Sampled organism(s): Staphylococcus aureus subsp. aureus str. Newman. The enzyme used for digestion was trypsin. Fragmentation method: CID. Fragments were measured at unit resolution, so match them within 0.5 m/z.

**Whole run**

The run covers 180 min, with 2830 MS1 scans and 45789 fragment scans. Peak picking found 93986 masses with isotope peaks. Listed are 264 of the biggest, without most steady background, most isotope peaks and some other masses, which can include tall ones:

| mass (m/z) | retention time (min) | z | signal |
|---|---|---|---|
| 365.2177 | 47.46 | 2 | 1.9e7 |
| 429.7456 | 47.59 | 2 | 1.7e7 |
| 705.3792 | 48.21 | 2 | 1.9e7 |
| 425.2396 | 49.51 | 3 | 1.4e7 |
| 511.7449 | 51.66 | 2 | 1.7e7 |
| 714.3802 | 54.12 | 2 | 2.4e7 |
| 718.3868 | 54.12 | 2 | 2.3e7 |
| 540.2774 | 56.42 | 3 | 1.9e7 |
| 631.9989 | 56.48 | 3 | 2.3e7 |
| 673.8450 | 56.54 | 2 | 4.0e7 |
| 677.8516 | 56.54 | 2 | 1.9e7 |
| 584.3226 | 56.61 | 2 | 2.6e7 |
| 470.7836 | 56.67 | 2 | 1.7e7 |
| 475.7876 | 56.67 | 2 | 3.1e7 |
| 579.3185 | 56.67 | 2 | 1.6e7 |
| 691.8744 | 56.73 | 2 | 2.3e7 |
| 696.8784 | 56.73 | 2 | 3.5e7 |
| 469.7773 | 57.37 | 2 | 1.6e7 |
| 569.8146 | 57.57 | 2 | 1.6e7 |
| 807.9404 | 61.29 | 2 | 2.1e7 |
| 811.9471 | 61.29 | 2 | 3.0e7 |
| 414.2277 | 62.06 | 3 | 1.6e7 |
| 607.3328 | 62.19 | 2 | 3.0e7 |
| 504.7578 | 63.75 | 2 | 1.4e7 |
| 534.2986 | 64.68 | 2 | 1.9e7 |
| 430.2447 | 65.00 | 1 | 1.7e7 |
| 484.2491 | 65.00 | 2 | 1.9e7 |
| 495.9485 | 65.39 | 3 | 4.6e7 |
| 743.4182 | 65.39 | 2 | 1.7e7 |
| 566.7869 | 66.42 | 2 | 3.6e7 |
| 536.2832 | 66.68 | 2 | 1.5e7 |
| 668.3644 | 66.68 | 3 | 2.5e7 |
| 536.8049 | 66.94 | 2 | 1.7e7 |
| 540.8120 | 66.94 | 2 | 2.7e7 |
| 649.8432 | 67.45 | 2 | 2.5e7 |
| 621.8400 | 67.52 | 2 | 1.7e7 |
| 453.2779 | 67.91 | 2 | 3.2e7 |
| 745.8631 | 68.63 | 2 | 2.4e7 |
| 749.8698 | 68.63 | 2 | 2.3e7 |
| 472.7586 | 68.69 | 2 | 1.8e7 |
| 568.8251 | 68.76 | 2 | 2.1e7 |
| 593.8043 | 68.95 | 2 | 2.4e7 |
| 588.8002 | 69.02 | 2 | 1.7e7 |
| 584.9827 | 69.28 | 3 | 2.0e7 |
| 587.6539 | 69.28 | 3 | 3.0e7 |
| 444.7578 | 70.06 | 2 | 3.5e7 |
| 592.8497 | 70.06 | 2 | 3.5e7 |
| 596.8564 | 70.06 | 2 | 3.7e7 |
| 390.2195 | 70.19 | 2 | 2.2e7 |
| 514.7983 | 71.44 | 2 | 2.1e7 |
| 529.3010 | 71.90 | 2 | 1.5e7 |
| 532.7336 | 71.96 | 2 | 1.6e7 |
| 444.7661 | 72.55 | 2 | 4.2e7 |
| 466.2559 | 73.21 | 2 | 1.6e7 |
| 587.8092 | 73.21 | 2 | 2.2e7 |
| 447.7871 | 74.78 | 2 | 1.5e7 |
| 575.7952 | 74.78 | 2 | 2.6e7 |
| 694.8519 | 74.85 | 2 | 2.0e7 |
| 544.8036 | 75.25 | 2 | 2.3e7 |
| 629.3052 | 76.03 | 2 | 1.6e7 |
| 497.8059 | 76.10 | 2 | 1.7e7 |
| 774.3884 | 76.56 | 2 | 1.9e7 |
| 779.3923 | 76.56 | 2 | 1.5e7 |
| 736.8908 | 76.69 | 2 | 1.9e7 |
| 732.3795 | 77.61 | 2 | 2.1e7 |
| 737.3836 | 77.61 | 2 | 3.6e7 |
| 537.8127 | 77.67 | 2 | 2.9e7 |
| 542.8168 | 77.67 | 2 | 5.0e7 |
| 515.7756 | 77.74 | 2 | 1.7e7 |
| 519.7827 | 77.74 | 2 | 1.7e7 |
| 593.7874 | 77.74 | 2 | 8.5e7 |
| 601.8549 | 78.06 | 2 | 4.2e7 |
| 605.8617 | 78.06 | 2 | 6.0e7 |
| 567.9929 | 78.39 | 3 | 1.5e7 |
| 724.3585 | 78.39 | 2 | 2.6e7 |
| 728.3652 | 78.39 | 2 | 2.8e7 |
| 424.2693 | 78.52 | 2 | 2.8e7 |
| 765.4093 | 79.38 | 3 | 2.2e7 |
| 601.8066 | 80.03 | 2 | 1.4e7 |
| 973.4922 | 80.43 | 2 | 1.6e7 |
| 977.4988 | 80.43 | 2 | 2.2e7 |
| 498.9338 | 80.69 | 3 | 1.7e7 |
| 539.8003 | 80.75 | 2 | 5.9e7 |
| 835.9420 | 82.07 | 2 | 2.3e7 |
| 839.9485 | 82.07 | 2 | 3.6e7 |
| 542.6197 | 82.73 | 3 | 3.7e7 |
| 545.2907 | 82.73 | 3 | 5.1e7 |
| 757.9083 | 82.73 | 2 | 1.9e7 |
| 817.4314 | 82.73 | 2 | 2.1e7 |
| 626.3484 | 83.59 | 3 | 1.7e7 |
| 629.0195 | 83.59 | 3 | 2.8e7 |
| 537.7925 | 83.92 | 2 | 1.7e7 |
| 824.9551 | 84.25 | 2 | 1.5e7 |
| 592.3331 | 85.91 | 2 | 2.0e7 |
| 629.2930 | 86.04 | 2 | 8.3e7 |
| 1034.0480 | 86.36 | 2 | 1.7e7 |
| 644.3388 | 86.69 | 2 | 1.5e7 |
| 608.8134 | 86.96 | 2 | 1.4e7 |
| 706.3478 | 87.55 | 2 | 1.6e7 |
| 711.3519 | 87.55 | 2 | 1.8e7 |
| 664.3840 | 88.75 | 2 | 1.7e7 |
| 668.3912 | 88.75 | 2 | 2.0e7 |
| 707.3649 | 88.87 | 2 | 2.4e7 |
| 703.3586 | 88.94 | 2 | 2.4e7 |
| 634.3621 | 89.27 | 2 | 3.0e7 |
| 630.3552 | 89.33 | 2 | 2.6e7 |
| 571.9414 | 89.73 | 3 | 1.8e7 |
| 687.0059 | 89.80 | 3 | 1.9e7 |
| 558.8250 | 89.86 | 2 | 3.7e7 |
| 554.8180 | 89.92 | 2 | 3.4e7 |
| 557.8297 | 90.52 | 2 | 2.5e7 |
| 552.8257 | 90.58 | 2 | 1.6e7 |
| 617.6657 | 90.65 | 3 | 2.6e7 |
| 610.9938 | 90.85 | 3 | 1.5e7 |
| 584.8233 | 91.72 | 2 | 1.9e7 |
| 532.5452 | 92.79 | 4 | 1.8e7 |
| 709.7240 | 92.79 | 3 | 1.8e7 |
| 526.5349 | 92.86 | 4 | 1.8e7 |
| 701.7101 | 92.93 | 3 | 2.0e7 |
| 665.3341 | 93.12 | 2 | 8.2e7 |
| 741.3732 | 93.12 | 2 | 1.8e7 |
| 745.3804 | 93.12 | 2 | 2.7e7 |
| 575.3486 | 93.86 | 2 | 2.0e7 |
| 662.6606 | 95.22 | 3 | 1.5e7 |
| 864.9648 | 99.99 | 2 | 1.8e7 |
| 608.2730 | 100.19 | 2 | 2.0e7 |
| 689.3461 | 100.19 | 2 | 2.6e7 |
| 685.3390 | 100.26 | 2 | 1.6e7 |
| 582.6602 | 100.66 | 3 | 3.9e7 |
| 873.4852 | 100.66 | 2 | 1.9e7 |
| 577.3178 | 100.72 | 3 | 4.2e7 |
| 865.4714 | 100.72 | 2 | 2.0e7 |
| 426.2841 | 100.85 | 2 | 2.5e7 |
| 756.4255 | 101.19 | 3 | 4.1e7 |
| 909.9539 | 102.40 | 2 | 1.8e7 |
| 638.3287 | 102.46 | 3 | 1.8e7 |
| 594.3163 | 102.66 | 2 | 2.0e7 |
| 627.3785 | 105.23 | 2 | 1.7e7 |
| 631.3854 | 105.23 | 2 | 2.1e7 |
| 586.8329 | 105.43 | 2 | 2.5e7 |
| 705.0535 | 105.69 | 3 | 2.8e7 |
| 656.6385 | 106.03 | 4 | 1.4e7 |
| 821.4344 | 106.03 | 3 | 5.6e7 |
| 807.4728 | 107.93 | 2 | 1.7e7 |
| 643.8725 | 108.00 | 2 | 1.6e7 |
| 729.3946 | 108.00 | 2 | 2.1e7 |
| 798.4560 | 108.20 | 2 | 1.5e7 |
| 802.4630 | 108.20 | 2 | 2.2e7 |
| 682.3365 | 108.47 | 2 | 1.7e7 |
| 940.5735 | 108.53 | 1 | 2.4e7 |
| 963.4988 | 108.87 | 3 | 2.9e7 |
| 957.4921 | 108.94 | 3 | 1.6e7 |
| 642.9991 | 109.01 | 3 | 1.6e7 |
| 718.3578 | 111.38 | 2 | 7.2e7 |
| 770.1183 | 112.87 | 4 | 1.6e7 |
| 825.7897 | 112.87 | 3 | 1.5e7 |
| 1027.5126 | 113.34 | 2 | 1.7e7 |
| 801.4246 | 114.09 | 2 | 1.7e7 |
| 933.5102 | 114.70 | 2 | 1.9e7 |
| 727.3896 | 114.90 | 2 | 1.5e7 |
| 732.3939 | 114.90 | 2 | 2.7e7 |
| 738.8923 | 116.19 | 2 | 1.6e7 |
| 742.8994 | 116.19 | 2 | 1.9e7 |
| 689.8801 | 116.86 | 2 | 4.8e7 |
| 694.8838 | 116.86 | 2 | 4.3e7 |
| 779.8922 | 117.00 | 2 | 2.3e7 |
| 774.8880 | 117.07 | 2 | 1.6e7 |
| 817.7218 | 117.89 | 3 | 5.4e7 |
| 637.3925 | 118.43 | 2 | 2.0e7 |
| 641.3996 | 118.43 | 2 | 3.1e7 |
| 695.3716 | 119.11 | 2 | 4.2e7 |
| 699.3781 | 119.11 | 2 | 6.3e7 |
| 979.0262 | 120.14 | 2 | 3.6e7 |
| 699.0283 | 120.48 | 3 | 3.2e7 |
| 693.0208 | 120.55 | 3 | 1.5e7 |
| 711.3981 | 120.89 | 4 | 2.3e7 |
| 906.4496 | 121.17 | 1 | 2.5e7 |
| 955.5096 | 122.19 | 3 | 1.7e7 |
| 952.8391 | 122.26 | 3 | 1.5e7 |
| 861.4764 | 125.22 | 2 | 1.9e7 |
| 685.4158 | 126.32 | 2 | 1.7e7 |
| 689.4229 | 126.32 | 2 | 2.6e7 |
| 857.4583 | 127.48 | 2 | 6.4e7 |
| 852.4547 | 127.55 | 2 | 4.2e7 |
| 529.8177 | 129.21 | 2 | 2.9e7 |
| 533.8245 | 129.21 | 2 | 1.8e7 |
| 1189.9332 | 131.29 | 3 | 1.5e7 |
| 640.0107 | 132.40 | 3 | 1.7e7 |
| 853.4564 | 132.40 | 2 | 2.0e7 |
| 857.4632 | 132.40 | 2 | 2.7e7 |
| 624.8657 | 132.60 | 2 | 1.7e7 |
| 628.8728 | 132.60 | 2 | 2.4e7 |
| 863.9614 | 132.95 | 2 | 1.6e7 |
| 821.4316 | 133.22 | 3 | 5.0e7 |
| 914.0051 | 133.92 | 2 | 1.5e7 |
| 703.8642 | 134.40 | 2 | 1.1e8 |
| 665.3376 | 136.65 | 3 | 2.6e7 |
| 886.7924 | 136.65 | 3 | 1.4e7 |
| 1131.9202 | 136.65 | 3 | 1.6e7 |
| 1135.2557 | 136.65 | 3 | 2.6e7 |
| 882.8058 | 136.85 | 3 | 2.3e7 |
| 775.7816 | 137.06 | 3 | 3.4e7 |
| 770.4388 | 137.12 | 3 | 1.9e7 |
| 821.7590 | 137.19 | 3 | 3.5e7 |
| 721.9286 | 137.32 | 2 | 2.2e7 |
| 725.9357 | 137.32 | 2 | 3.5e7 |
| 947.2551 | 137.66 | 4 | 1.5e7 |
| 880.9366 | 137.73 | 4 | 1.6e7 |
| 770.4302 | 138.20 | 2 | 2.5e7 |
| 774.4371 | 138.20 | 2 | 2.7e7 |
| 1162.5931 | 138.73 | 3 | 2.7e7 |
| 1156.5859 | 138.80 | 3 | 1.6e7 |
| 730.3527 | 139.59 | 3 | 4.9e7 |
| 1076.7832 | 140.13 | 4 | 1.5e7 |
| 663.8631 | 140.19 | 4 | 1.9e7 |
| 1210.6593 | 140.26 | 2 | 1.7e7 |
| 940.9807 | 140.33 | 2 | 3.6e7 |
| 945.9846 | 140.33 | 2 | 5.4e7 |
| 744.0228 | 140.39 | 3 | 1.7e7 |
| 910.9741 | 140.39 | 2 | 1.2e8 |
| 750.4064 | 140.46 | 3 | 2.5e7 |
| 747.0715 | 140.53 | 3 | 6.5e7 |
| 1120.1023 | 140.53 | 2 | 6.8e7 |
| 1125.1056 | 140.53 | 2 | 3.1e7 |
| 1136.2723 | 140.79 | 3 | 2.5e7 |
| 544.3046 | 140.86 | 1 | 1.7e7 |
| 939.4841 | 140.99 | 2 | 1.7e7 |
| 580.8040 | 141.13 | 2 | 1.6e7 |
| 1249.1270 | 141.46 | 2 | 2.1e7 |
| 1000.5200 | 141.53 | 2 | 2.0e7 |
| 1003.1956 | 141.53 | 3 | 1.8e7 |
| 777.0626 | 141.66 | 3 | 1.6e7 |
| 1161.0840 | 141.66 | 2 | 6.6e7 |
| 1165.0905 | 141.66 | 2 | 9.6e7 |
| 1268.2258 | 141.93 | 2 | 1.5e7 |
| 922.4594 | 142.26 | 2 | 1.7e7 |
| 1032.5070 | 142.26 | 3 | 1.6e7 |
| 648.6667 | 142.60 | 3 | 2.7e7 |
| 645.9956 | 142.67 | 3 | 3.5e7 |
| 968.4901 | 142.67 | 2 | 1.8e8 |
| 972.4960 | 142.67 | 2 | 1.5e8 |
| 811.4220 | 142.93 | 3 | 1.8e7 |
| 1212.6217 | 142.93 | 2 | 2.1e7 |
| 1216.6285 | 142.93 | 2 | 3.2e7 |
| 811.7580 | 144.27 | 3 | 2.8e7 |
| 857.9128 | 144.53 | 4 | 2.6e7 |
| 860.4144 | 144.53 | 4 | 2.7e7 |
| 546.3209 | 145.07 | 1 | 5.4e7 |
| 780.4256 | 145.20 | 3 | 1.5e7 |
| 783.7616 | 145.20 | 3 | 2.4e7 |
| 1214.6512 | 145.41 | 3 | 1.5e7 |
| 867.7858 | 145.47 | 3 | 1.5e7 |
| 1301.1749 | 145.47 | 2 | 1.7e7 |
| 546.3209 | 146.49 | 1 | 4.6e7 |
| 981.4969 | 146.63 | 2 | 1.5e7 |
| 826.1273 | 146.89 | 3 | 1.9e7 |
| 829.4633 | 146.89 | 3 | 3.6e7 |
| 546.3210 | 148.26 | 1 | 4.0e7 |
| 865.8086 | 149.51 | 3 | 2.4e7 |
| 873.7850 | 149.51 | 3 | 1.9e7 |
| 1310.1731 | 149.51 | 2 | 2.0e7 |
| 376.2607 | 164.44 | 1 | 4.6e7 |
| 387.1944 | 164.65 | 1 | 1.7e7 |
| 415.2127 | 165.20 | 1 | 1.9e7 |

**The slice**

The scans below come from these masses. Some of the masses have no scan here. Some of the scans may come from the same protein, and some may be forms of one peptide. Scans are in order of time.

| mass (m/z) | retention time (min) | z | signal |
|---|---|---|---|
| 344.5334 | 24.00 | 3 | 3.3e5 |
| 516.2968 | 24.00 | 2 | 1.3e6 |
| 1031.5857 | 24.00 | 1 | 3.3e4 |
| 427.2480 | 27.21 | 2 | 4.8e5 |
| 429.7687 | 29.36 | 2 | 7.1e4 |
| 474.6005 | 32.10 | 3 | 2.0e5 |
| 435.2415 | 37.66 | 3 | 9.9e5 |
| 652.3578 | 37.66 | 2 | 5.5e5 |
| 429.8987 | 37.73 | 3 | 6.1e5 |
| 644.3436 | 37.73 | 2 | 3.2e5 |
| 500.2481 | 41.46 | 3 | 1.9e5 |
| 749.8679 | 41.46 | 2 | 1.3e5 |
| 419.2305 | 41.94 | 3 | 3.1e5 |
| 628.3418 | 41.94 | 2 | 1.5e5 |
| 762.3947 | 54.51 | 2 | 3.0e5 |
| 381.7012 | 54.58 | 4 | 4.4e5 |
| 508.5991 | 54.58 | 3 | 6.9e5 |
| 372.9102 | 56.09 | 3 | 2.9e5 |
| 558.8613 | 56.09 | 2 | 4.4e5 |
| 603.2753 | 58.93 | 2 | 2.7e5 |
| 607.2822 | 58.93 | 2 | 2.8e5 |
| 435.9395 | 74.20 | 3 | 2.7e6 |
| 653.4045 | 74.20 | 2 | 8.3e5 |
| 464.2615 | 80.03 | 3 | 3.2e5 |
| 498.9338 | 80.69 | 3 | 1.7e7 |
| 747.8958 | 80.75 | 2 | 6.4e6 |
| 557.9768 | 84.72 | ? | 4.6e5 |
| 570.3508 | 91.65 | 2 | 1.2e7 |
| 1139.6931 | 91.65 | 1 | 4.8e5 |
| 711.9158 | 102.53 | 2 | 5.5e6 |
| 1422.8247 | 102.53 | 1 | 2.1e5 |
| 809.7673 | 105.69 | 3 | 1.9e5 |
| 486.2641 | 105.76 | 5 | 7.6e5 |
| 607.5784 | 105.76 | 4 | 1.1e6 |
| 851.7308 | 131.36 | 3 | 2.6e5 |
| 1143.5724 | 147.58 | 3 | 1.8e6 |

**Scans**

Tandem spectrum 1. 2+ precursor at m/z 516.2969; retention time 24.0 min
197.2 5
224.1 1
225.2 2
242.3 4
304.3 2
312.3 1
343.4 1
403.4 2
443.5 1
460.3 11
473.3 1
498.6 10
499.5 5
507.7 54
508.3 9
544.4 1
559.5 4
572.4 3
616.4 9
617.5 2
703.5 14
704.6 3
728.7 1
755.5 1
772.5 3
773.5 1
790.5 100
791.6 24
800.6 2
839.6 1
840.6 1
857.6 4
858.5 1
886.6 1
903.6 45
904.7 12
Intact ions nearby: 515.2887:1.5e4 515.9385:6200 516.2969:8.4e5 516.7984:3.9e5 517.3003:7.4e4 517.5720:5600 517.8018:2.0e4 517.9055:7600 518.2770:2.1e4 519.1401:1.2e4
What it could be:
* KISSGVGVER - 0.99
Source protein: Large ribosomal subunit protein bL19 (rplS, A6QGE1)
Annotation:
y2 +ER	304.3
y4 +GV	460.3
y5 +V	559.5
y6 +G	616.4
y7 +S	703.5
y8 +S	790.5
y9 +I	903.6
b2 +KI	242.3
b5 +SSG	473.3
b6 +V	572.4
b9 +GVE	857.6
y8-H2O	772.5
b2-NH3	225.2
parent-H2O^2	507.7
y6 isotope	617.5
y7 isotope	704.6
y8 isotope	791.6
b9 isotope	858.5
y9 isotope	904.7

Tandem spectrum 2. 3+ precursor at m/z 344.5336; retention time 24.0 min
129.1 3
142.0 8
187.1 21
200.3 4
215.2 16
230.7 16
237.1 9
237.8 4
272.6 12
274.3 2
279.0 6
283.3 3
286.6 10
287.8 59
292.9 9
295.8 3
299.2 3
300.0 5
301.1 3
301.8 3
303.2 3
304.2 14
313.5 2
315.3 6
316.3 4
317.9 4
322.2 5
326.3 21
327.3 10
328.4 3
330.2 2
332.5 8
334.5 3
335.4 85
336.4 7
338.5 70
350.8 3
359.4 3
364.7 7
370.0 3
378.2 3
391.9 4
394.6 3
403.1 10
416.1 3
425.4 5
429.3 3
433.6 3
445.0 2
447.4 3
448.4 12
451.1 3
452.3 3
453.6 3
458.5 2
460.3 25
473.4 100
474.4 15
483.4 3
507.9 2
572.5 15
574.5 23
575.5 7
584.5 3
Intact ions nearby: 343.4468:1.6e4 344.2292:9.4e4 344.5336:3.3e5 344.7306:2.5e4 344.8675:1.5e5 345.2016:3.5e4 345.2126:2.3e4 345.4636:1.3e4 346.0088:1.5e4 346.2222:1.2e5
Same neutral mass as scan 1, in a different charge state and at about the same time. The peaks in common include scan 1's b5, b6, y2 and y4.
What it could be:
* KISSGVGVER - 0.99
Source protein: Large ribosomal subunit protein bL19 (rplS, A6QGE1)
Annotation:
y2 +ER	304.2
y4 +GV	460.3
y4^2	230.7
y9^2	452.3
b5	473.4
b5^2	237.1
b6 +V	572.5
b6^2	286.6
parent-H2O^3	338.5
b5 isotope	474.4

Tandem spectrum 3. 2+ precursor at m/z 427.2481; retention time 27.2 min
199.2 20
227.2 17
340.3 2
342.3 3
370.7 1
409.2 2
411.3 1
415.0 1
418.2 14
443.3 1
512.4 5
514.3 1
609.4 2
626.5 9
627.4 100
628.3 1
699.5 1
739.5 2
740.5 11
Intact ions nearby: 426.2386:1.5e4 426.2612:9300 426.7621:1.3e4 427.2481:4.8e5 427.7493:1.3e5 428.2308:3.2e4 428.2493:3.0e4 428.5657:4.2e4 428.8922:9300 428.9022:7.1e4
What it could be:
* ILDTAGQK[Label:13C(6)15N(2)] - 0.99
Source protein: 6-phosphogluconate dehydrogenase, decarboxylating (gnd, P63334)
Annotation:
y3 +GQK[Label:13C(6)15N(2)]	340.3
y5 +TA	512.4
y6 +D	627.4
y7 +L	740.5
b2 +IL	227.2
b3 +D	342.3
b4 +T	443.3
b5 +A	514.3
b7 +GQ	699.5
y6-H2O	609.4
a2	199.2
parent-H2O^2	418.2
y6 isotope	628.3

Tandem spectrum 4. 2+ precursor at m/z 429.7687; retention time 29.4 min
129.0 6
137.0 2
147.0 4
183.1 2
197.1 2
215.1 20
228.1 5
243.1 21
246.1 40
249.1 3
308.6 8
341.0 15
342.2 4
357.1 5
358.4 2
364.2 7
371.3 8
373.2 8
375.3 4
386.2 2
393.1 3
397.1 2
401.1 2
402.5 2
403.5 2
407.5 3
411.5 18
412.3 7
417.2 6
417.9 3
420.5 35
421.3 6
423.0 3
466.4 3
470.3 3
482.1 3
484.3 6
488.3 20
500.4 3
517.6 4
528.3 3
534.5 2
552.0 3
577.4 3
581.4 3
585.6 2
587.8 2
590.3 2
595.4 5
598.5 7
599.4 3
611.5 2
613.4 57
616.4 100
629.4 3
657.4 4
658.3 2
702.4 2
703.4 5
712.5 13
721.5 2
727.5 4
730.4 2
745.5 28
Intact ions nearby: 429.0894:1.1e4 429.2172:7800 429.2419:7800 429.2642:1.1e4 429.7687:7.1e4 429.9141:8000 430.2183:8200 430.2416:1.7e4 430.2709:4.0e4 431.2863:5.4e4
What it could be:
* IEKIEVK - 0.99
Source protein: Large ribosomal subunit protein bL19 (rplS, A6QGE1)
Annotation:
y1 +K	147.0
y2 +V	246.1
y3 +E	375.3
y4 +I	488.3
y5 +K	616.4
y5^2	308.6
y6 +E	745.5
b2 +IE	243.1
b3 +K	371.3
b4 +I	484.3
b5 +E	613.4
b6 +V	712.5
y2-H2O	228.1
y4-H2O	470.3
y5-H2O	598.5
y6-H2O	727.5
b4-H2O	466.4
b5-H2O	595.4
a2	215.1
parent-H2O^2	420.5

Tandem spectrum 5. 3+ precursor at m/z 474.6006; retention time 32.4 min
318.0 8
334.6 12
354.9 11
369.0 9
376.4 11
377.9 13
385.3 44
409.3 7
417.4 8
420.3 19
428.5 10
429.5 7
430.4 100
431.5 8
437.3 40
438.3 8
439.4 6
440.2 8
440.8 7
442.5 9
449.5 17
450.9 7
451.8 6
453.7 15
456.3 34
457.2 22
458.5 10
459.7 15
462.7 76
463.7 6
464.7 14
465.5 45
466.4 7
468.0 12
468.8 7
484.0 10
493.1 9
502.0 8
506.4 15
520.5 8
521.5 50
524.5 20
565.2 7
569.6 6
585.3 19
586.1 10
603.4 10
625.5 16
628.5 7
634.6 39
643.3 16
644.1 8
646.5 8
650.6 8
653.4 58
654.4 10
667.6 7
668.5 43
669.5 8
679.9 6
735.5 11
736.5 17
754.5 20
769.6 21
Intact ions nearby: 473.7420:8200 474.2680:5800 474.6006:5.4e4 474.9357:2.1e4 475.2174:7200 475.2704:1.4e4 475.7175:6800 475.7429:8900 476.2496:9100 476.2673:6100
What it could be:
* R[Label:13C(6)15N(4)]GGGVSETFTVR[Label:13C(6)15N(4)]K[Label:13C(6)15N(2)] - 0.99
Source protein: Large ribosomal subunit protein bL19 (rplS, A6QGE1)
Annotation:
y3 +VR[Label:13C(6)15N(4)]K[Label:13C(6)15N(2)]	420.3
y4 +T	521.5
y5 +F	668.5
y6 +T	769.6
y6^2	385.3
y12^2	628.5
b5	437.3
b6 +S	524.5
b7 +E	653.4
b8 +T	754.5
b8^2	377.9
b10^2 +FT	502.0
b12^2 +VR[Label:13C(6)15N(4)]	634.6
y5-H2O	650.6
b6-H2O	506.4
b8-H2O	736.5
b9-H2O^2	442.5
b12-H2O^2	625.5
b5 isotope	438.3
b7 isotope	654.4
y5 isotope	669.5

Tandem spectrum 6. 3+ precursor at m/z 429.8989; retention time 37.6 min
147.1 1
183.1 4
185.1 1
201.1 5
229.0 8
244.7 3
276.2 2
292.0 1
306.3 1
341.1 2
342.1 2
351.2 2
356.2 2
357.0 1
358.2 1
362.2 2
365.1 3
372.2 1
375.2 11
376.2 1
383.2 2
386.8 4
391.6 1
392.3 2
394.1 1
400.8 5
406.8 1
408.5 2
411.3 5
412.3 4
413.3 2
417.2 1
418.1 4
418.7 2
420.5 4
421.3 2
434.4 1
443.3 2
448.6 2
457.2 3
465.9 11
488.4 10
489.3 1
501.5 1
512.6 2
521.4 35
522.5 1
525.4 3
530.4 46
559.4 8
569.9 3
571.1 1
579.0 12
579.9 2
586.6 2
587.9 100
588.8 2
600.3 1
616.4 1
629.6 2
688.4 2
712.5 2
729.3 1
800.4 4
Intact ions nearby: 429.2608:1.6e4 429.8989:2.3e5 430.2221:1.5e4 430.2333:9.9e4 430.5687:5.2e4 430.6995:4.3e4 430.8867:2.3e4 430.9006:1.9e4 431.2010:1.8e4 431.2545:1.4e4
What it could be:
* LDENKEALVEK - 0.99
Source protein: 6-phosphogluconate dehydrogenase, decarboxylating (gnd, P63334)
Annotation:
y2 +EK	276.2
y3 +V	375.2
y4 +L	488.4
y4^2	244.7
y5 +A	559.4
y6 +E	688.4
y8^2 +NK	465.9
y9^2 +E	530.4
y10^2 +D	587.9
b2 +LD	229.0
b7	800.4
b7^2	400.8
y9-H2O^2	521.4
y10-H2O^2	579.0
a2	201.1
y3 isotope	376.2
y4 isotope	489.3

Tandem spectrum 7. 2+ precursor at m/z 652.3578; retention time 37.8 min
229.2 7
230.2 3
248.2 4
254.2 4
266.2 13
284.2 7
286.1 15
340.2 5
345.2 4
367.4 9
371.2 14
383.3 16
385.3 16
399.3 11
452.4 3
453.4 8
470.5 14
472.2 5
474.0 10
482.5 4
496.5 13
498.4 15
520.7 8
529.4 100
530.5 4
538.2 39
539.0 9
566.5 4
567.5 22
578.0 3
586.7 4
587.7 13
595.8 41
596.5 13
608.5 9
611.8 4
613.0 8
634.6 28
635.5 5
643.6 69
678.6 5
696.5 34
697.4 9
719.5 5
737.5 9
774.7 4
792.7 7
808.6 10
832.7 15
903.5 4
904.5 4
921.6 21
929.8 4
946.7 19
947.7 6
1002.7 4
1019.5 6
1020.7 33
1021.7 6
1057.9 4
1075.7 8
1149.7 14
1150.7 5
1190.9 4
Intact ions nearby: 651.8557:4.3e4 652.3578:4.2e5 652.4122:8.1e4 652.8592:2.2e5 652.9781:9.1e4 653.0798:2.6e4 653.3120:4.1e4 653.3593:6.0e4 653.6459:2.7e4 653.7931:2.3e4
Against scan 6, the neutral mass is about 16.03 Da heavier. Recurring here: that scan's b2. Shifted by that mass, divided by the ion's charge: scan 6's y8^2 to 474.0, y9^2 to 538.2, y10^2 to 595.8.
What it could be:
* LDENK[Label:13C(6)15N(2)]EALVEK[Label:13C(6)15N(2)] - 0.99
Source protein: 6-phosphogluconate dehydrogenase, decarboxylating (gnd, P63334)
Annotation:
y3 +VEK[Label:13C(6)15N(2)]	383.3
y4 +L	496.5
y5 +A	567.5
y6 +E	696.5
y7 +K[Label:13C(6)15N(2)]	832.7
y8 +N	946.7
y8^2	474.0
y9 +E	1075.7
y9^2	538.2
y10 +D	1190.9
y10^2	595.8
b2 +LD	229.2
b5 +ENK[Label:13C(6)15N(2)]	608.5
b6 +E	737.5
b7 +A	808.6
b8 +L	921.6
b9 +V	1020.7
b10 +E	1149.7
y2-H2O	266.2
y6-H2O	678.6
y9-H2O	1057.9
y9-H2O^2	529.4
b3-H2O	340.2
b6-H2O	719.5
b8-H2O	903.5
b9-H2O	1002.7
parent-H2O^2	643.6
y6 isotope	697.4
y8 isotope	947.7
b9 isotope	1021.7
b10 isotope	1150.7

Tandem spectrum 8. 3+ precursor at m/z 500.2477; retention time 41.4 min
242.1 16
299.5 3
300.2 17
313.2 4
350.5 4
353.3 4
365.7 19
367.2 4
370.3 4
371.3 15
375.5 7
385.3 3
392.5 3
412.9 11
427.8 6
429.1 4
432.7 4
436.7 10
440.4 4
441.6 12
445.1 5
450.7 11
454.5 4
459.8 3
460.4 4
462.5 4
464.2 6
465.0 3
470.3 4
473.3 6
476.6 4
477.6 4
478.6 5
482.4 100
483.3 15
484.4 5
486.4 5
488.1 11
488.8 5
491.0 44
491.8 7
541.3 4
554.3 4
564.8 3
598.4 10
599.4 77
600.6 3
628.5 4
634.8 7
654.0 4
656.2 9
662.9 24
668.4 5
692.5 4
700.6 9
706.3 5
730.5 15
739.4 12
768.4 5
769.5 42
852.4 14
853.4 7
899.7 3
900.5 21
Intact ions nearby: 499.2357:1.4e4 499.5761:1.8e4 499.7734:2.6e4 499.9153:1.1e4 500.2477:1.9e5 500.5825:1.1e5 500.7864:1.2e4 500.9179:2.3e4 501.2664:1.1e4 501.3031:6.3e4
What it could be:
* SSEK[Label:13C(6)15N(2)]TDLMVEESK[Label:13C(6)15N(2)] - 0.99
Source protein: 6-phosphogluconate dehydrogenase, decarboxylating (gnd, P63334)
Annotation:
y2 +SK[Label:13C(6)15N(2)]	242.1
y3 +E	371.3
y5 +VE	599.4
y5^2	300.2
y6 +M	730.5
y6^2	365.7
y10^2	598.4
y11^2 +E	662.9
b4	440.4
b5 +T	541.3
b7 +DL	769.5
b7^2	385.3
b8 +M	900.5
b8^2	450.7
y3-H2O	353.3
y5 isotope	600.6

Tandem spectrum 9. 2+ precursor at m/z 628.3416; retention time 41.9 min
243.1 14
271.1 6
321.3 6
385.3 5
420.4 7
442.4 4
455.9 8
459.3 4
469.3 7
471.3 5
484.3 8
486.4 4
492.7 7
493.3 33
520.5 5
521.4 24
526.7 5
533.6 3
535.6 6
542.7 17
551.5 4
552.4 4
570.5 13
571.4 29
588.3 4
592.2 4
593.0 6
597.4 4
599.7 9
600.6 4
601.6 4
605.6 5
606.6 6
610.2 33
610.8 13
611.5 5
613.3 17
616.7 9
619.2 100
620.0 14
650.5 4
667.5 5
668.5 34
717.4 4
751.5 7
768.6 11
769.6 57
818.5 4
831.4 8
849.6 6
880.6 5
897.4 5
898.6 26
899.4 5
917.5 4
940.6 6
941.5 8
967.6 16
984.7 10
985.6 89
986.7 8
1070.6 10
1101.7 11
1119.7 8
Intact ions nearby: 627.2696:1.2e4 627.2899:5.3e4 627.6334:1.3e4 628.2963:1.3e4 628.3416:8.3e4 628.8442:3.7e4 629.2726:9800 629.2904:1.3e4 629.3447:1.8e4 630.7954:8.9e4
Against scan 5, the neutral mass is about 166.11 Da lighter. Shared peaks include scan 5's y3, y4, y5, y6 and y6^2. Moved by the same mass: scan 5's b5 to 271.1 (b4 here), b8 to 588.3 (b7 here).
What it could be:
* GGGVSETFTVR[Label:13C(6)15N(4)]K[Label:13C(6)15N(2)] - 0.99
Source protein: Large ribosomal subunit protein bL19 (rplS, A6QGE1)
Annotation:
y2 +R[Label:13C(6)15N(4)]K[Label:13C(6)15N(2)]	321.3
y3 +V	420.4
y4 +T	521.4
y5 +F	668.5
y6 +T	769.6
y6^2	385.3
y7 +E	898.6
y8 +S	985.6
y8^2	493.3
y10^2 +GV	571.4
b4	271.1
b7 +SET	588.3
b11	1101.7
y5-H2O	650.5
y6-H2O	751.5
y7-H2O	880.6
y8-H2O	967.6
b6-H2O	469.3
b7-H2O	570.5
b8-H2O	717.4
b9-H2O	818.5
b10-H2O	917.5
a4	243.1
a6	459.3
parent-H2O^2	619.2
y7 isotope	899.4
y8 isotope	986.7

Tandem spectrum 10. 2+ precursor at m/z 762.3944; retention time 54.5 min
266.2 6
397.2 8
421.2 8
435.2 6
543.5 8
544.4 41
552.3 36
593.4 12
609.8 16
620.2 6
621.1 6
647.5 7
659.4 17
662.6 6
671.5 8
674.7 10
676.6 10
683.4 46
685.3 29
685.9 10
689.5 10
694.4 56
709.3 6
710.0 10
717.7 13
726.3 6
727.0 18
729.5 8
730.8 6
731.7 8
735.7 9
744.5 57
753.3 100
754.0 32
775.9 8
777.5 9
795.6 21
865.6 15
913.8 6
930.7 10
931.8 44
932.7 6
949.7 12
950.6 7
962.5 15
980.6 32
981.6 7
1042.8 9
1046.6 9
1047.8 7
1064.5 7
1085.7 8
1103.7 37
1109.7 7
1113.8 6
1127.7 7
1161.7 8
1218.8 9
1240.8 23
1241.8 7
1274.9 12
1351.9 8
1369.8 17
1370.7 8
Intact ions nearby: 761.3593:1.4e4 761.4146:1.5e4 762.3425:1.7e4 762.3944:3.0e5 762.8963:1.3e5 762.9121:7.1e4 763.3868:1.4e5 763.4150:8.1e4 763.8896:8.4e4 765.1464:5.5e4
What it could be:
* ASFDGDK[Label:13C(6)15N(2)]K[Label:13C(6)15N(2)]DFLEK[Label:13C(6)15N(2)] - 0.99
Source protein: 6-phosphogluconate dehydrogenase, decarboxylating (gnd, P63334)
Annotation:
y4	544.4
y5 +D	659.4
y6 +K[Label:13C(6)15N(2)]	795.6
y7 +K[Label:13C(6)15N(2)]	931.8
y8 +D	1046.6
y9 +G	1103.7
y9^2	552.3
y10 +D	1218.8
y11^2 +F	683.4
y12^2 +S	727.0
b4	421.2
b6 +GD	593.4
b7 +K[Label:13C(6)15N(2)]	729.5
b8 +K[Label:13C(6)15N(2)]	865.6
b9 +D	980.6
b10 +F	1127.7
b11 +L	1240.8
b12 +E	1369.8
y2-H2O	266.2
y6-H2O	777.5
y7-H2O	913.8
y9-H2O	1085.7
y9-H2O^2	543.5
y11-H2O^2	674.7
b9-H2O	962.5
b10-H2O	1109.7
parent-H2O^2	753.3
y7 isotope	932.7
b9 isotope	981.6
y8 isotope	1047.8
b11 isotope	1241.8
b12 isotope	1370.7

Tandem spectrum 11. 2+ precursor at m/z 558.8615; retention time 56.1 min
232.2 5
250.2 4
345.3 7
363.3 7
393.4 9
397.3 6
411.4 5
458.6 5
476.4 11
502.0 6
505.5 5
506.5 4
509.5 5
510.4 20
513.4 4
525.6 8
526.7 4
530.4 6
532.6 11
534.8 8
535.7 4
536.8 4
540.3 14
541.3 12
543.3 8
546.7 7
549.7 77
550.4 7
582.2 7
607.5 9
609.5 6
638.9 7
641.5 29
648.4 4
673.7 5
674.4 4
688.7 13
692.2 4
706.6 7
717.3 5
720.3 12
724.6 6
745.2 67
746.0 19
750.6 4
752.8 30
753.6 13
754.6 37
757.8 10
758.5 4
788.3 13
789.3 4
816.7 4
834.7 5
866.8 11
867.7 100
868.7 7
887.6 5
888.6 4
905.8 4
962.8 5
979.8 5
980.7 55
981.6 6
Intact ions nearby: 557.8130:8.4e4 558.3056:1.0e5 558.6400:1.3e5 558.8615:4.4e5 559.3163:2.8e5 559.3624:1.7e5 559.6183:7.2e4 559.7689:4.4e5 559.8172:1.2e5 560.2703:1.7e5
What it could be:
* K[Label:13C(6)15N(2)]ILLMVQAGK[Label:13C(6)15N(2)] - 0.99
Source protein: 6-phosphogluconate dehydrogenase, decarboxylating (gnd, P63334)
Annotation:
y4	411.4
y5 +V	510.4
y6 +M	641.5
y7 +L	754.6
y8 +L	867.7
y9 +I	980.7
b3 +K[Label:13C(6)15N(2)]IL	363.3
b4 +L	476.4
b5 +M	607.5
b6 +V	706.6
b7 +Q	834.7
b8 +A	905.8
y4-H2O	393.4
b2-H2O	232.2
b4-H2O	458.6
b6-H2O	688.7
b7-H2O	816.7
b8-H2O	887.6
parent-H2O^2	549.7
y8 isotope	868.7
y9 isotope	981.6

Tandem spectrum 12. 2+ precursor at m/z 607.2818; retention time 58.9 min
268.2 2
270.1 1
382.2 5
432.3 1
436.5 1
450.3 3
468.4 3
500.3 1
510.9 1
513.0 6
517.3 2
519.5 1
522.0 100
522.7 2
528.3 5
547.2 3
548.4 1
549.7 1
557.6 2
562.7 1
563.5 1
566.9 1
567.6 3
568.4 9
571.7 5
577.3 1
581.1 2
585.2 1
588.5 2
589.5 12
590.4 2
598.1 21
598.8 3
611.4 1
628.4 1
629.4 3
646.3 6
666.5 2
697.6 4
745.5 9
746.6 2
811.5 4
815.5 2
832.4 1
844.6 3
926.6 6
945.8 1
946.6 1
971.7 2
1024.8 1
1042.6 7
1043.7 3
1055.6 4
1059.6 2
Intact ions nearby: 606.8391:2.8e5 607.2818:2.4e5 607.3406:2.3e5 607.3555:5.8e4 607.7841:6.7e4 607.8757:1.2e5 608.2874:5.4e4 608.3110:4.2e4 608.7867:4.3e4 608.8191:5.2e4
What it could be:
* ASEDNEWNLK[Label:13C(6)15N(2)] - 0.99
Source protein: 6-phosphogluconate dehydrogenase, decarboxylating (gnd, P63334)
Annotation:
y3 +NLK[Label:13C(6)15N(2)]	382.2
y4 +W	568.4
y5 +E	697.6
y6 +N	811.5
y7 +D	926.6
y8 +E	1055.6
y8^2	528.3
b6	646.3
b6-NH3	629.4
b9-NH3	1042.6
parent-H2O^2	598.1
b9-NH3 isotope	1043.7

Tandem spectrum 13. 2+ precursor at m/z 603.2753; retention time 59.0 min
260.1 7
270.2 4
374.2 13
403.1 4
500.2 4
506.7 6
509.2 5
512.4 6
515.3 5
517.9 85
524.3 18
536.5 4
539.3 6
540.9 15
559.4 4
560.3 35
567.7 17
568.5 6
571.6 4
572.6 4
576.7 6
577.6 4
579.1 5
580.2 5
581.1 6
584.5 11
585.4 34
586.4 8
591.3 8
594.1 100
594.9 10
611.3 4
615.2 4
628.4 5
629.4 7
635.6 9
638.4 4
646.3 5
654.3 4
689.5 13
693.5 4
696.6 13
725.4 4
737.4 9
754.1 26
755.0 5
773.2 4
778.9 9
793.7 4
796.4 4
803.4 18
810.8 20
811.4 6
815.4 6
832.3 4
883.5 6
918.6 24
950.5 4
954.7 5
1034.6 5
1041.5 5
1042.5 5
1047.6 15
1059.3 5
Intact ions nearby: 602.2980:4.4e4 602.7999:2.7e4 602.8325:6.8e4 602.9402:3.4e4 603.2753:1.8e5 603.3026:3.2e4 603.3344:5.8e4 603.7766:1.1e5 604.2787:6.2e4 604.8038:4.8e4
Against scan 12, the neutral mass is about 8.01 Da lighter. The peaks in common include scan 12's b6. Shifted by that mass: that scan's y3 to 374.2, y4 to 560.3, y5 to 689.5, y6 to 803.4, y7 to 918.6.
What it could be:
* ASEDNEWNLK - 0.99
Source protein: 6-phosphogluconate dehydrogenase, decarboxylating (gnd, P63334)
Annotation:
y3 +NLK	374.2
y4 +W	560.3
y5 +E	689.5
y6 +N	803.4
y7 +D	918.6
y8 +E	1047.6
y8^2	524.3
y9^2 +S	567.7
b4	403.1
b6 +NE	646.3
b7 +W	832.3
b3-H2O	270.2
b5-NH3	500.2
b6-H2O	628.4
b6-NH3	629.4
b7-NH3	815.4
b9-H2O	1041.5
b9-NH3	1042.5
parent-H2O^2	594.1

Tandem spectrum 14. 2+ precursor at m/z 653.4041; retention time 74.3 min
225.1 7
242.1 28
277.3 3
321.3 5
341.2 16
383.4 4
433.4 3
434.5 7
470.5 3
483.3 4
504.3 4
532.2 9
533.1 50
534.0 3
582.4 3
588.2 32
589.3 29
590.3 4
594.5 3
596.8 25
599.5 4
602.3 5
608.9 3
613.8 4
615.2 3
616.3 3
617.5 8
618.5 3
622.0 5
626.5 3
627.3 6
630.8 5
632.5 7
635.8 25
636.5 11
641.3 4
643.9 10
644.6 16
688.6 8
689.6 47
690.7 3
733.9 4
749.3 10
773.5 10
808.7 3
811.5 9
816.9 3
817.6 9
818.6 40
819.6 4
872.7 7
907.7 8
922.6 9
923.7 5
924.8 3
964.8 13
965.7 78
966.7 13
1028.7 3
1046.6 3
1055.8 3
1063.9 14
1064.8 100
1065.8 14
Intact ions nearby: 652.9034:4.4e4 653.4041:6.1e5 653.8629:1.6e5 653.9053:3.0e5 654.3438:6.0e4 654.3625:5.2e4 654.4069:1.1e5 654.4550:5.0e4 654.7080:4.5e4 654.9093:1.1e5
What it could be:
* IQVFEGVVIK[Label:13C(6)15N(2)]R[Label:13C(6)15N(4)] - 0.99
Source protein: Large ribosomal subunit protein bL19 (rplS, A6QGE1)
Annotation:
y2 +K[Label:13C(6)15N(2)]R[Label:13C(6)15N(4)]	321.3
y3 +I	434.5
y5 +VV	632.5
y6 +G	689.6
y7 +E	818.6
y8 +F	965.7
y9 +V	1064.8
y9^2	533.1
b2 +IQ	242.1
b3 +V	341.2
b5 +FE	617.5
b7 +GV	773.5
b8 +V	872.7
b2-NH3	225.1
b4-H2O	470.5
b5-H2O	599.5
parent-H2O^2	644.6
b5 isotope	618.5
y6 isotope	690.7
y7 isotope	819.6
y8 isotope	966.7
y9 isotope	1065.8

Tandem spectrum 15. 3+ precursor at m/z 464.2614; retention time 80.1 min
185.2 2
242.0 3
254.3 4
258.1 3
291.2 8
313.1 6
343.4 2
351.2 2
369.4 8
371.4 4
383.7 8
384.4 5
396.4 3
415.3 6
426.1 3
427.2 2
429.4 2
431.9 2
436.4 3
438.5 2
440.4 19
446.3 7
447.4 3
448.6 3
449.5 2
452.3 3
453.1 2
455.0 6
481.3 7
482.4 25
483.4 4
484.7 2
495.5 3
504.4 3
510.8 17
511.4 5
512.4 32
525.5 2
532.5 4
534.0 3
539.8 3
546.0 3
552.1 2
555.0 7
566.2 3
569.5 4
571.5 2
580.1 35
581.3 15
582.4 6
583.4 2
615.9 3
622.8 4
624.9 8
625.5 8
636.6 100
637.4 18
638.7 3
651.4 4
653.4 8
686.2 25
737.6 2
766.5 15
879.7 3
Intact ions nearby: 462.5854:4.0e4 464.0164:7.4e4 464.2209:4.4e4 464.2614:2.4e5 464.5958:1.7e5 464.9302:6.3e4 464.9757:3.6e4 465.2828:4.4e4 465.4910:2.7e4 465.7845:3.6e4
What it could be:
* AADLPANLIQAQR[Label:13C(6)15N(4)] - 0.99
Source protein: 6-phosphogluconate dehydrogenase, decarboxylating (gnd, P63334)
Annotation:
y1 +R[Label:13C(6)15N(4)]	185.2
y3 +AQ	384.4
y4 +Q	512.4
y5 +I	625.5
y9^2	510.8
b3 +AAD	258.1
b4 +L	371.4
b7 +PAN	653.4
b8 +L	766.5
b9 +I	879.7
b9^2 or a5	440.4

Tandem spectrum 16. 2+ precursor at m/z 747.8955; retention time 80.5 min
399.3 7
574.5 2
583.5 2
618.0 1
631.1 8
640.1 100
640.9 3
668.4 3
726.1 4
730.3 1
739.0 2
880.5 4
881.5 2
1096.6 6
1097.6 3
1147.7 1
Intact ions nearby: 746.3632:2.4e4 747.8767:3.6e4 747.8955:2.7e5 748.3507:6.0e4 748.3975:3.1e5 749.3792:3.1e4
What it could be:
* TDLPSFR[Label:13C(6)15N(4)]PGDTLR[Label:13C(6)15N(4)] - 0.90
Source protein: Large ribosomal subunit protein bL19 (rplS, A6QGE1)
Annotation:
y6	668.4
y10^2	583.5
y11^2 +L	640.1
b10	1096.6
y10-H2O	1147.7
y10-H2O^2	574.5
y11-H2O^2	631.1
parent-H2O^2	739.0
b10 isotope	1097.6

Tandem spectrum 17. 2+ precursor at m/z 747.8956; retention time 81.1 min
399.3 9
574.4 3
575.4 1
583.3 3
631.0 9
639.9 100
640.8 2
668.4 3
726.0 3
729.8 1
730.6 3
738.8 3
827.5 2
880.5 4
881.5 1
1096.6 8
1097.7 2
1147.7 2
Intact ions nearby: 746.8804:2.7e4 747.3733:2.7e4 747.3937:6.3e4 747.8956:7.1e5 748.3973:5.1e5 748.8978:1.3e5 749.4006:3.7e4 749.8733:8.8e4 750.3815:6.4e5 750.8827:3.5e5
The same precursor as scan 16. The peaks in common include scan 16's b10, y6, y10^2 and y11^2.
What it could be:
* TDLPSFR[Label:13C(6)15N(4)]PGDTLR[Label:13C(6)15N(4)] - 0.90
Source protein: Large ribosomal subunit protein bL19 (rplS, A6QGE1)
Annotation:
y3 +TLR[Label:13C(6)15N(4)]	399.3
y6 +PGD	668.4
y10^2	583.3
y11^2 +L	639.9
b7	827.5
b10 +PGD	1096.6
y10-H2O	1147.7
y10-H2O^2	574.4
y11-H2O^2	631.0
parent-H2O^2	738.8
b10 isotope	1097.7

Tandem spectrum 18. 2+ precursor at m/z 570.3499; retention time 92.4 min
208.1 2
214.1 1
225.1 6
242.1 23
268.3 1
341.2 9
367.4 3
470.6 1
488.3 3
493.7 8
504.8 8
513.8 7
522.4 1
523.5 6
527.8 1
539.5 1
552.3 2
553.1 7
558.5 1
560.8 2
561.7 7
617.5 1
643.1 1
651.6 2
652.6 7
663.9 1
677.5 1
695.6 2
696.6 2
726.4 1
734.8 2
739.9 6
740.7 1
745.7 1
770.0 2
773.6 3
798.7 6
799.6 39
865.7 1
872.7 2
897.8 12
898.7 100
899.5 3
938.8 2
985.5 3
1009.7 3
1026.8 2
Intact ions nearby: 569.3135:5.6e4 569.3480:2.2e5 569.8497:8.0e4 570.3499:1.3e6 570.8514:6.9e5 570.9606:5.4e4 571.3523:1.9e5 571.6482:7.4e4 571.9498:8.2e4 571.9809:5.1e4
Relative to scan 14, this peptide measures about 166.11 Da lighter. Shared peaks include that scan's b2, b3, b7 and b8. Shifted by that mass: scan 14's y6 to 523.5 (y5 here), y7 to 652.6 (y6 here), y8 to 799.6 (y7 here), y9 to 898.7 (y8 here).
What it could be:
* IQVFEGVVIK[Label:13C(6)15N(2)] - 0.99
Source protein: Large ribosomal subunit protein bL19 (rplS, A6QGE1)
Annotation:
y3 +VIK[Label:13C(6)15N(2)]	367.4
y5 +GV	523.5
y6 +E	652.6
y7 +F	799.6
y8 +V	898.7
y9^2 +Q	513.8
b2 +IQ	242.1
b3 +V	341.2
b4 +F	488.3
b7 +EGV	773.6
b8 +V	872.7
b9 +I	985.5
y9-NH3	1009.7
y9-H2O^2	504.8
b2-NH3	225.1
y8 isotope	899.5

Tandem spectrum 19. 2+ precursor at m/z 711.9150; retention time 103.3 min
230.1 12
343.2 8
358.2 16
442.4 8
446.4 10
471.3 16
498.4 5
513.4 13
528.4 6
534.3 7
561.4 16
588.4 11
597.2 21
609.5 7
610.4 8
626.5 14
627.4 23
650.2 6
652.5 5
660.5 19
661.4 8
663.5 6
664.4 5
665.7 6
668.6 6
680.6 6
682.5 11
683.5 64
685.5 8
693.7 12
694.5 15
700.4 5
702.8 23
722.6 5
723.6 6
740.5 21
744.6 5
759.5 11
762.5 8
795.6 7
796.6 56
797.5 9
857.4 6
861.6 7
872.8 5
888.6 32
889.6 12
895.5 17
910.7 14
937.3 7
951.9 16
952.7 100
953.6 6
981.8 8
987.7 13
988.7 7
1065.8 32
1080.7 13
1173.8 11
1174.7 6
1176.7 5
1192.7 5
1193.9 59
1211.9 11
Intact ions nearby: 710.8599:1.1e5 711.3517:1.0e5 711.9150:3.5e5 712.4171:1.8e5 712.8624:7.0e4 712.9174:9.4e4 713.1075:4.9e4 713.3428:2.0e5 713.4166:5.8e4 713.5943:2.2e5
What it could be:
* TQQIGVIGLAVMGK[Label:13C(6)15N(2)] - 0.99
Source protein: 6-phosphogluconate dehydrogenase, decarboxylating (gnd, P63334)
Annotation:
y3 +MGK[Label:13C(6)15N(2)]	343.2
y4 +V	442.4
y5 +A	513.4
y6 +L	626.5
y7 +G	683.5
y8 +I	796.6
y9 +V	895.5
y10 +G	952.7
y11 +I	1065.8
y12 +Q	1193.9
b2 +TQ	230.1
b3 +Q	358.2
b4 +I	471.3
b5 +G	528.4
b6 +V	627.4
b7 +I	740.5
b9 +GL	910.7
b10 +A	981.8
b11 +V	1080.7
b12 +M	1211.9
y12-NH3	1176.7
b6-NH3	610.4
b7-H2O	722.6

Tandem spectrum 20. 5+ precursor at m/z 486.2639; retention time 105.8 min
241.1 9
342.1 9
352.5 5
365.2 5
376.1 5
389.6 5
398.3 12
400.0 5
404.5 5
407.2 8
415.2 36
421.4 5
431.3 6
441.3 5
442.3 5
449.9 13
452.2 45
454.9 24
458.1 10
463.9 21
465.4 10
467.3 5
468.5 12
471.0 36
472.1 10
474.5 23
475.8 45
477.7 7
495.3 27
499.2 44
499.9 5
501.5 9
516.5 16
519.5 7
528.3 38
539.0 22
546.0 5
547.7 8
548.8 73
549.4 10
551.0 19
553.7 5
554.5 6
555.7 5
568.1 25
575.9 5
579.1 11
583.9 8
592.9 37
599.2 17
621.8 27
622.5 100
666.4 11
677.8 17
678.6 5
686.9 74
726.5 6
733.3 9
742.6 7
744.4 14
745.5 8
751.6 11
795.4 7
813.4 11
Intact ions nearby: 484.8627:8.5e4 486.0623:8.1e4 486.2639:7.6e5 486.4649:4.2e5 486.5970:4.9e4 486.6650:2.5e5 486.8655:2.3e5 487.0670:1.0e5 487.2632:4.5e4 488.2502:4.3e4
What it could be:
* NIHPTYSLEEFVNSLEK[Label:13C(6)15N(2)]PR[Label:13C(6)15N(4)]K[Label:13C(6)15N(2)] - 0.99
Source protein: 6-phosphogluconate dehydrogenase, decarboxylating (gnd, P63334)
Annotation:
y4	554.5
y9^2	548.8
y10^2 +F	622.5
y10^3	415.2
y11^2 +E	686.9
y12^2 +E	751.6
y12^3	501.5
y14^3 +SL	568.1
b3 +NIH	365.2
b6 +PTY	726.5
b7 +S	813.4
b7^2	407.2
b8^2 +L	463.9
b9^2 +E	528.3
b10^2 +E	592.9
b7-H2O	795.4
b11^2 or y5-NH3	666.4

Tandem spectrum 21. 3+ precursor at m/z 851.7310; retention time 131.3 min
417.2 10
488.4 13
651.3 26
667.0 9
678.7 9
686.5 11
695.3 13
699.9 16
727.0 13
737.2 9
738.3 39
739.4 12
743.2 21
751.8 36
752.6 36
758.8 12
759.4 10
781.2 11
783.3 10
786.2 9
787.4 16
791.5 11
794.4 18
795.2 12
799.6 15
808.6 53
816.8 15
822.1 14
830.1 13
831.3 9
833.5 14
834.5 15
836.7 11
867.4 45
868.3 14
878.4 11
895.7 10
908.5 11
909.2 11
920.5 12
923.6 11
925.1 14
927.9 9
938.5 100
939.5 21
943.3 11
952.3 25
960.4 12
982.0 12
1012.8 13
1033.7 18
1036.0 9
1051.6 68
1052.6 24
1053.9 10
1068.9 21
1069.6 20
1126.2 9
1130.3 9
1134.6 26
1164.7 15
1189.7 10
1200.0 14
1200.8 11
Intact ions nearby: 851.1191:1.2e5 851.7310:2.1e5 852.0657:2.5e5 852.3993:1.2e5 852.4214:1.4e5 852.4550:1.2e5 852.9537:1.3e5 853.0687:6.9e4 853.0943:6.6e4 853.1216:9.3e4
What it could be:
* MVHNGIEYADMQLIAESYAMMK[Label:13C(6)15N(2)] - 0.99
Source protein: 6-phosphogluconate dehydrogenase, decarboxylating (gnd, P63334)
Annotation:
y3 +MMK[Label:13C(6)15N(2)]	417.2
y4 +A	488.4
y5 +Y	651.3
y6 +S	738.3
y7 +E	867.4
y8 +A	938.5
y9 +I	1051.6
y10 +L	1164.7
b12^2	695.3
b13^2 +L	751.8
b14^2 +I	808.6
b16^2 +AE	908.5
b18^2 +SY	1033.7
b19^2 +A	1068.9
b20^2 +M	1134.6
b21^2 +M	1200.0
b12-H2O^2	686.5
y6 isotope	739.4
y7 isotope	868.3
y8 isotope	939.5
y9 isotope	1052.6

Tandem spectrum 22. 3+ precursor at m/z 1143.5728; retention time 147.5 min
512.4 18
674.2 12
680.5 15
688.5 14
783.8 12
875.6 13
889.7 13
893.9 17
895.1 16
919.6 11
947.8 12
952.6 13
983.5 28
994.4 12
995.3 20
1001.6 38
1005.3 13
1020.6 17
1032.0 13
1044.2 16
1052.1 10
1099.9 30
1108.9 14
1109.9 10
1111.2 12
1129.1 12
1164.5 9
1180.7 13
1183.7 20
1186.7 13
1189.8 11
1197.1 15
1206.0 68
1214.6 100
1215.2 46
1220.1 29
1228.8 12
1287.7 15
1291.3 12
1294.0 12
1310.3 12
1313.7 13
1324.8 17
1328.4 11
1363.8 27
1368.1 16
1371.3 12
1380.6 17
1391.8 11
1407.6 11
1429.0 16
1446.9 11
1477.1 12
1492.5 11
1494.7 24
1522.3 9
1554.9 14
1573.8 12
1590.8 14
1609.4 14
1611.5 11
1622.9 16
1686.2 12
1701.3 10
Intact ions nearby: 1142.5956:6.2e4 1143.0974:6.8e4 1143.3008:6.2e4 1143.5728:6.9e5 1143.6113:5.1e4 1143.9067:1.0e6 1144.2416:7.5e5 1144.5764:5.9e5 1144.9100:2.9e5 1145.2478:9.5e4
What it could be:
* ATDATIDSLLPLLDDGDILIDGGNTNYQDTIR[Label:13C(6)15N(4)] - 0.90
Source protein: 6-phosphogluconate dehydrogenase, decarboxylating (gnd, P63334)
Annotation:
y7	919.6
y8 +T	1020.6
y12	1363.8
y22^2	1214.6
y25^2 +SLL	1371.3
y26^2 +D	1429.0
b7	688.5
b10 +SLL	1001.6
b13 +PLL	1324.8
b15 +DD	1554.9
b31^2	1622.9
b10-H2O	983.5
y22-H2O^2 or y22-NH3^2	1206.0

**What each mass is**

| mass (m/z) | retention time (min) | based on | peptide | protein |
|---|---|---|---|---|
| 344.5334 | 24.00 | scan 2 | KISSGVGVER | rplS |
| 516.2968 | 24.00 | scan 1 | KISSGVGVER | rplS |
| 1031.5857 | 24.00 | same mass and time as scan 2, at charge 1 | KISSGVGVER | rplS |
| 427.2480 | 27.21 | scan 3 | ILDTAGQK[Label:13C(6)15N(2)] | gnd |
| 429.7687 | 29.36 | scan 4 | IEKIEVK | rplS |
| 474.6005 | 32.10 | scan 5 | R[Label:13C(6)15N(4)]GGGVSETFTVR[Label:13C(6)15N(4)]K[Label:13C(6)15N(2)] | rplS |
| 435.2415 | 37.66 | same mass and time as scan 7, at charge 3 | LDENK[Label:13C(6)15N(2)]EALVEK[Label:13C(6)15N(2)] | gnd |
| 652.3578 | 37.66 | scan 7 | LDENK[Label:13C(6)15N(2)]EALVEK[Label:13C(6)15N(2)] | gnd |
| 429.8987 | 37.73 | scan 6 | LDENKEALVEK | gnd |
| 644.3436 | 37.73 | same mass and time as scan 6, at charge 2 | LDENKEALVEK | gnd |
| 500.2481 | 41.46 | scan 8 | SSEK[Label:13C(6)15N(2)]TDLMVEESK[Label:13C(6)15N(2)] | gnd |
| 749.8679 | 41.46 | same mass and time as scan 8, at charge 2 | SSEK[Label:13C(6)15N(2)]TDLMVEESK[Label:13C(6)15N(2)] | gnd |
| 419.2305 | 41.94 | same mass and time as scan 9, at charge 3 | GGGVSETFTVR[Label:13C(6)15N(4)]K[Label:13C(6)15N(2)] | rplS |
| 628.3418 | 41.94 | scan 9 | GGGVSETFTVR[Label:13C(6)15N(4)]K[Label:13C(6)15N(2)] | rplS |
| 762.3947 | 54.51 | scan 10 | ASFDGDK[Label:13C(6)15N(2)]K[Label:13C(6)15N(2)]DFLEK[Label:13C(6)15N(2)] | gnd |
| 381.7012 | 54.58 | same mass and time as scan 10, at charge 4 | ASFDGDK[Label:13C(6)15N(2)]K[Label:13C(6)15N(2)]DFLEK[Label:13C(6)15N(2)] | gnd |
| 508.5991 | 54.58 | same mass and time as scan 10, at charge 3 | ASFDGDK[Label:13C(6)15N(2)]K[Label:13C(6)15N(2)]DFLEK[Label:13C(6)15N(2)] | gnd |
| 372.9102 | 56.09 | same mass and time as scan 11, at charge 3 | K[Label:13C(6)15N(2)]ILLMVQAGK[Label:13C(6)15N(2)] | gnd |
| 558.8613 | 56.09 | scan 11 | K[Label:13C(6)15N(2)]ILLMVQAGK[Label:13C(6)15N(2)] | gnd |
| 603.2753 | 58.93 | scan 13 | ASEDNEWNLK | gnd |
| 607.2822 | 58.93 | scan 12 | ASEDNEWNLK[Label:13C(6)15N(2)] | gnd |
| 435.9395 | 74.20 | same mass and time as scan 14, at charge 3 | IQVFEGVVIK[Label:13C(6)15N(2)]R[Label:13C(6)15N(4)] | rplS |
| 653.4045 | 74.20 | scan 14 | IQVFEGVVIK[Label:13C(6)15N(2)]R[Label:13C(6)15N(4)] | rplS |
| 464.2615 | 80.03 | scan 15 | AADLPANLIQAQR[Label:13C(6)15N(4)] | gnd |
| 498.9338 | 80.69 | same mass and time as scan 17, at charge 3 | TDLPSFR[Label:13C(6)15N(4)]PGDTLR[Label:13C(6)15N(4)] | rplS |
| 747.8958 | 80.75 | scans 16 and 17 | TDLPSFR[Label:13C(6)15N(4)]PGDTLR[Label:13C(6)15N(4)] | rplS |
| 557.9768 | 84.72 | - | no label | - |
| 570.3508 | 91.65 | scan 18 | IQVFEGVVIK[Label:13C(6)15N(2)] | rplS |
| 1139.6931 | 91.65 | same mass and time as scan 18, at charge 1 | IQVFEGVVIK[Label:13C(6)15N(2)] | rplS |
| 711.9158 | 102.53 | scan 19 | TQQIGVIGLAVMGK[Label:13C(6)15N(2)] | gnd |
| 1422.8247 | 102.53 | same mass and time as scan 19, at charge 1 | TQQIGVIGLAVMGK[Label:13C(6)15N(2)] | gnd |
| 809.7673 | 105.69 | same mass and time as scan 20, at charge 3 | NIHPTYSLEEFVNSLEK[Label:13C(6)15N(2)]PR[Label:13C(6)15N(4)]K[Label:13C(6)15N(2)] | gnd |
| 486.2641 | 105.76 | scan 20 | NIHPTYSLEEFVNSLEK[Label:13C(6)15N(2)]PR[Label:13C(6)15N(4)]K[Label:13C(6)15N(2)] | gnd |
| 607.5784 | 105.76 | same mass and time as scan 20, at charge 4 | NIHPTYSLEEFVNSLEK[Label:13C(6)15N(2)]PR[Label:13C(6)15N(4)]K[Label:13C(6)15N(2)] | gnd |
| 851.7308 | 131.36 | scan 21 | MVHNGIEYADMQLIAESYAMMK[Label:13C(6)15N(2)] | gnd |
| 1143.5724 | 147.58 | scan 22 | ATDATIDSLLPLLDDGDILIDGGNTNYQDTIR[Label:13C(6)15N(4)] | gnd |

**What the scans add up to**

- Scans 1, 2, 4, 5, 9, 14, 16, 17 and 18: 7 peptides of Large ribosomal subunit protein bL19 (rplS, A6QGE1). These scans cover residues 17-29, 42-74 and 83-89 of its 116 residues.
- Scans 3, 6, 7, 8, 10, 11, 12, 13, 15, 19, 20, 21 and 22: 11 peptides of 6-phosphogluconate dehydrogenase, decarboxylating (gnd, P63334). These scans cover residues 2-15, 34-46, 49-109, 183-204, 241-259, 307-319, 342-351 and 432-444 of its 468 residues.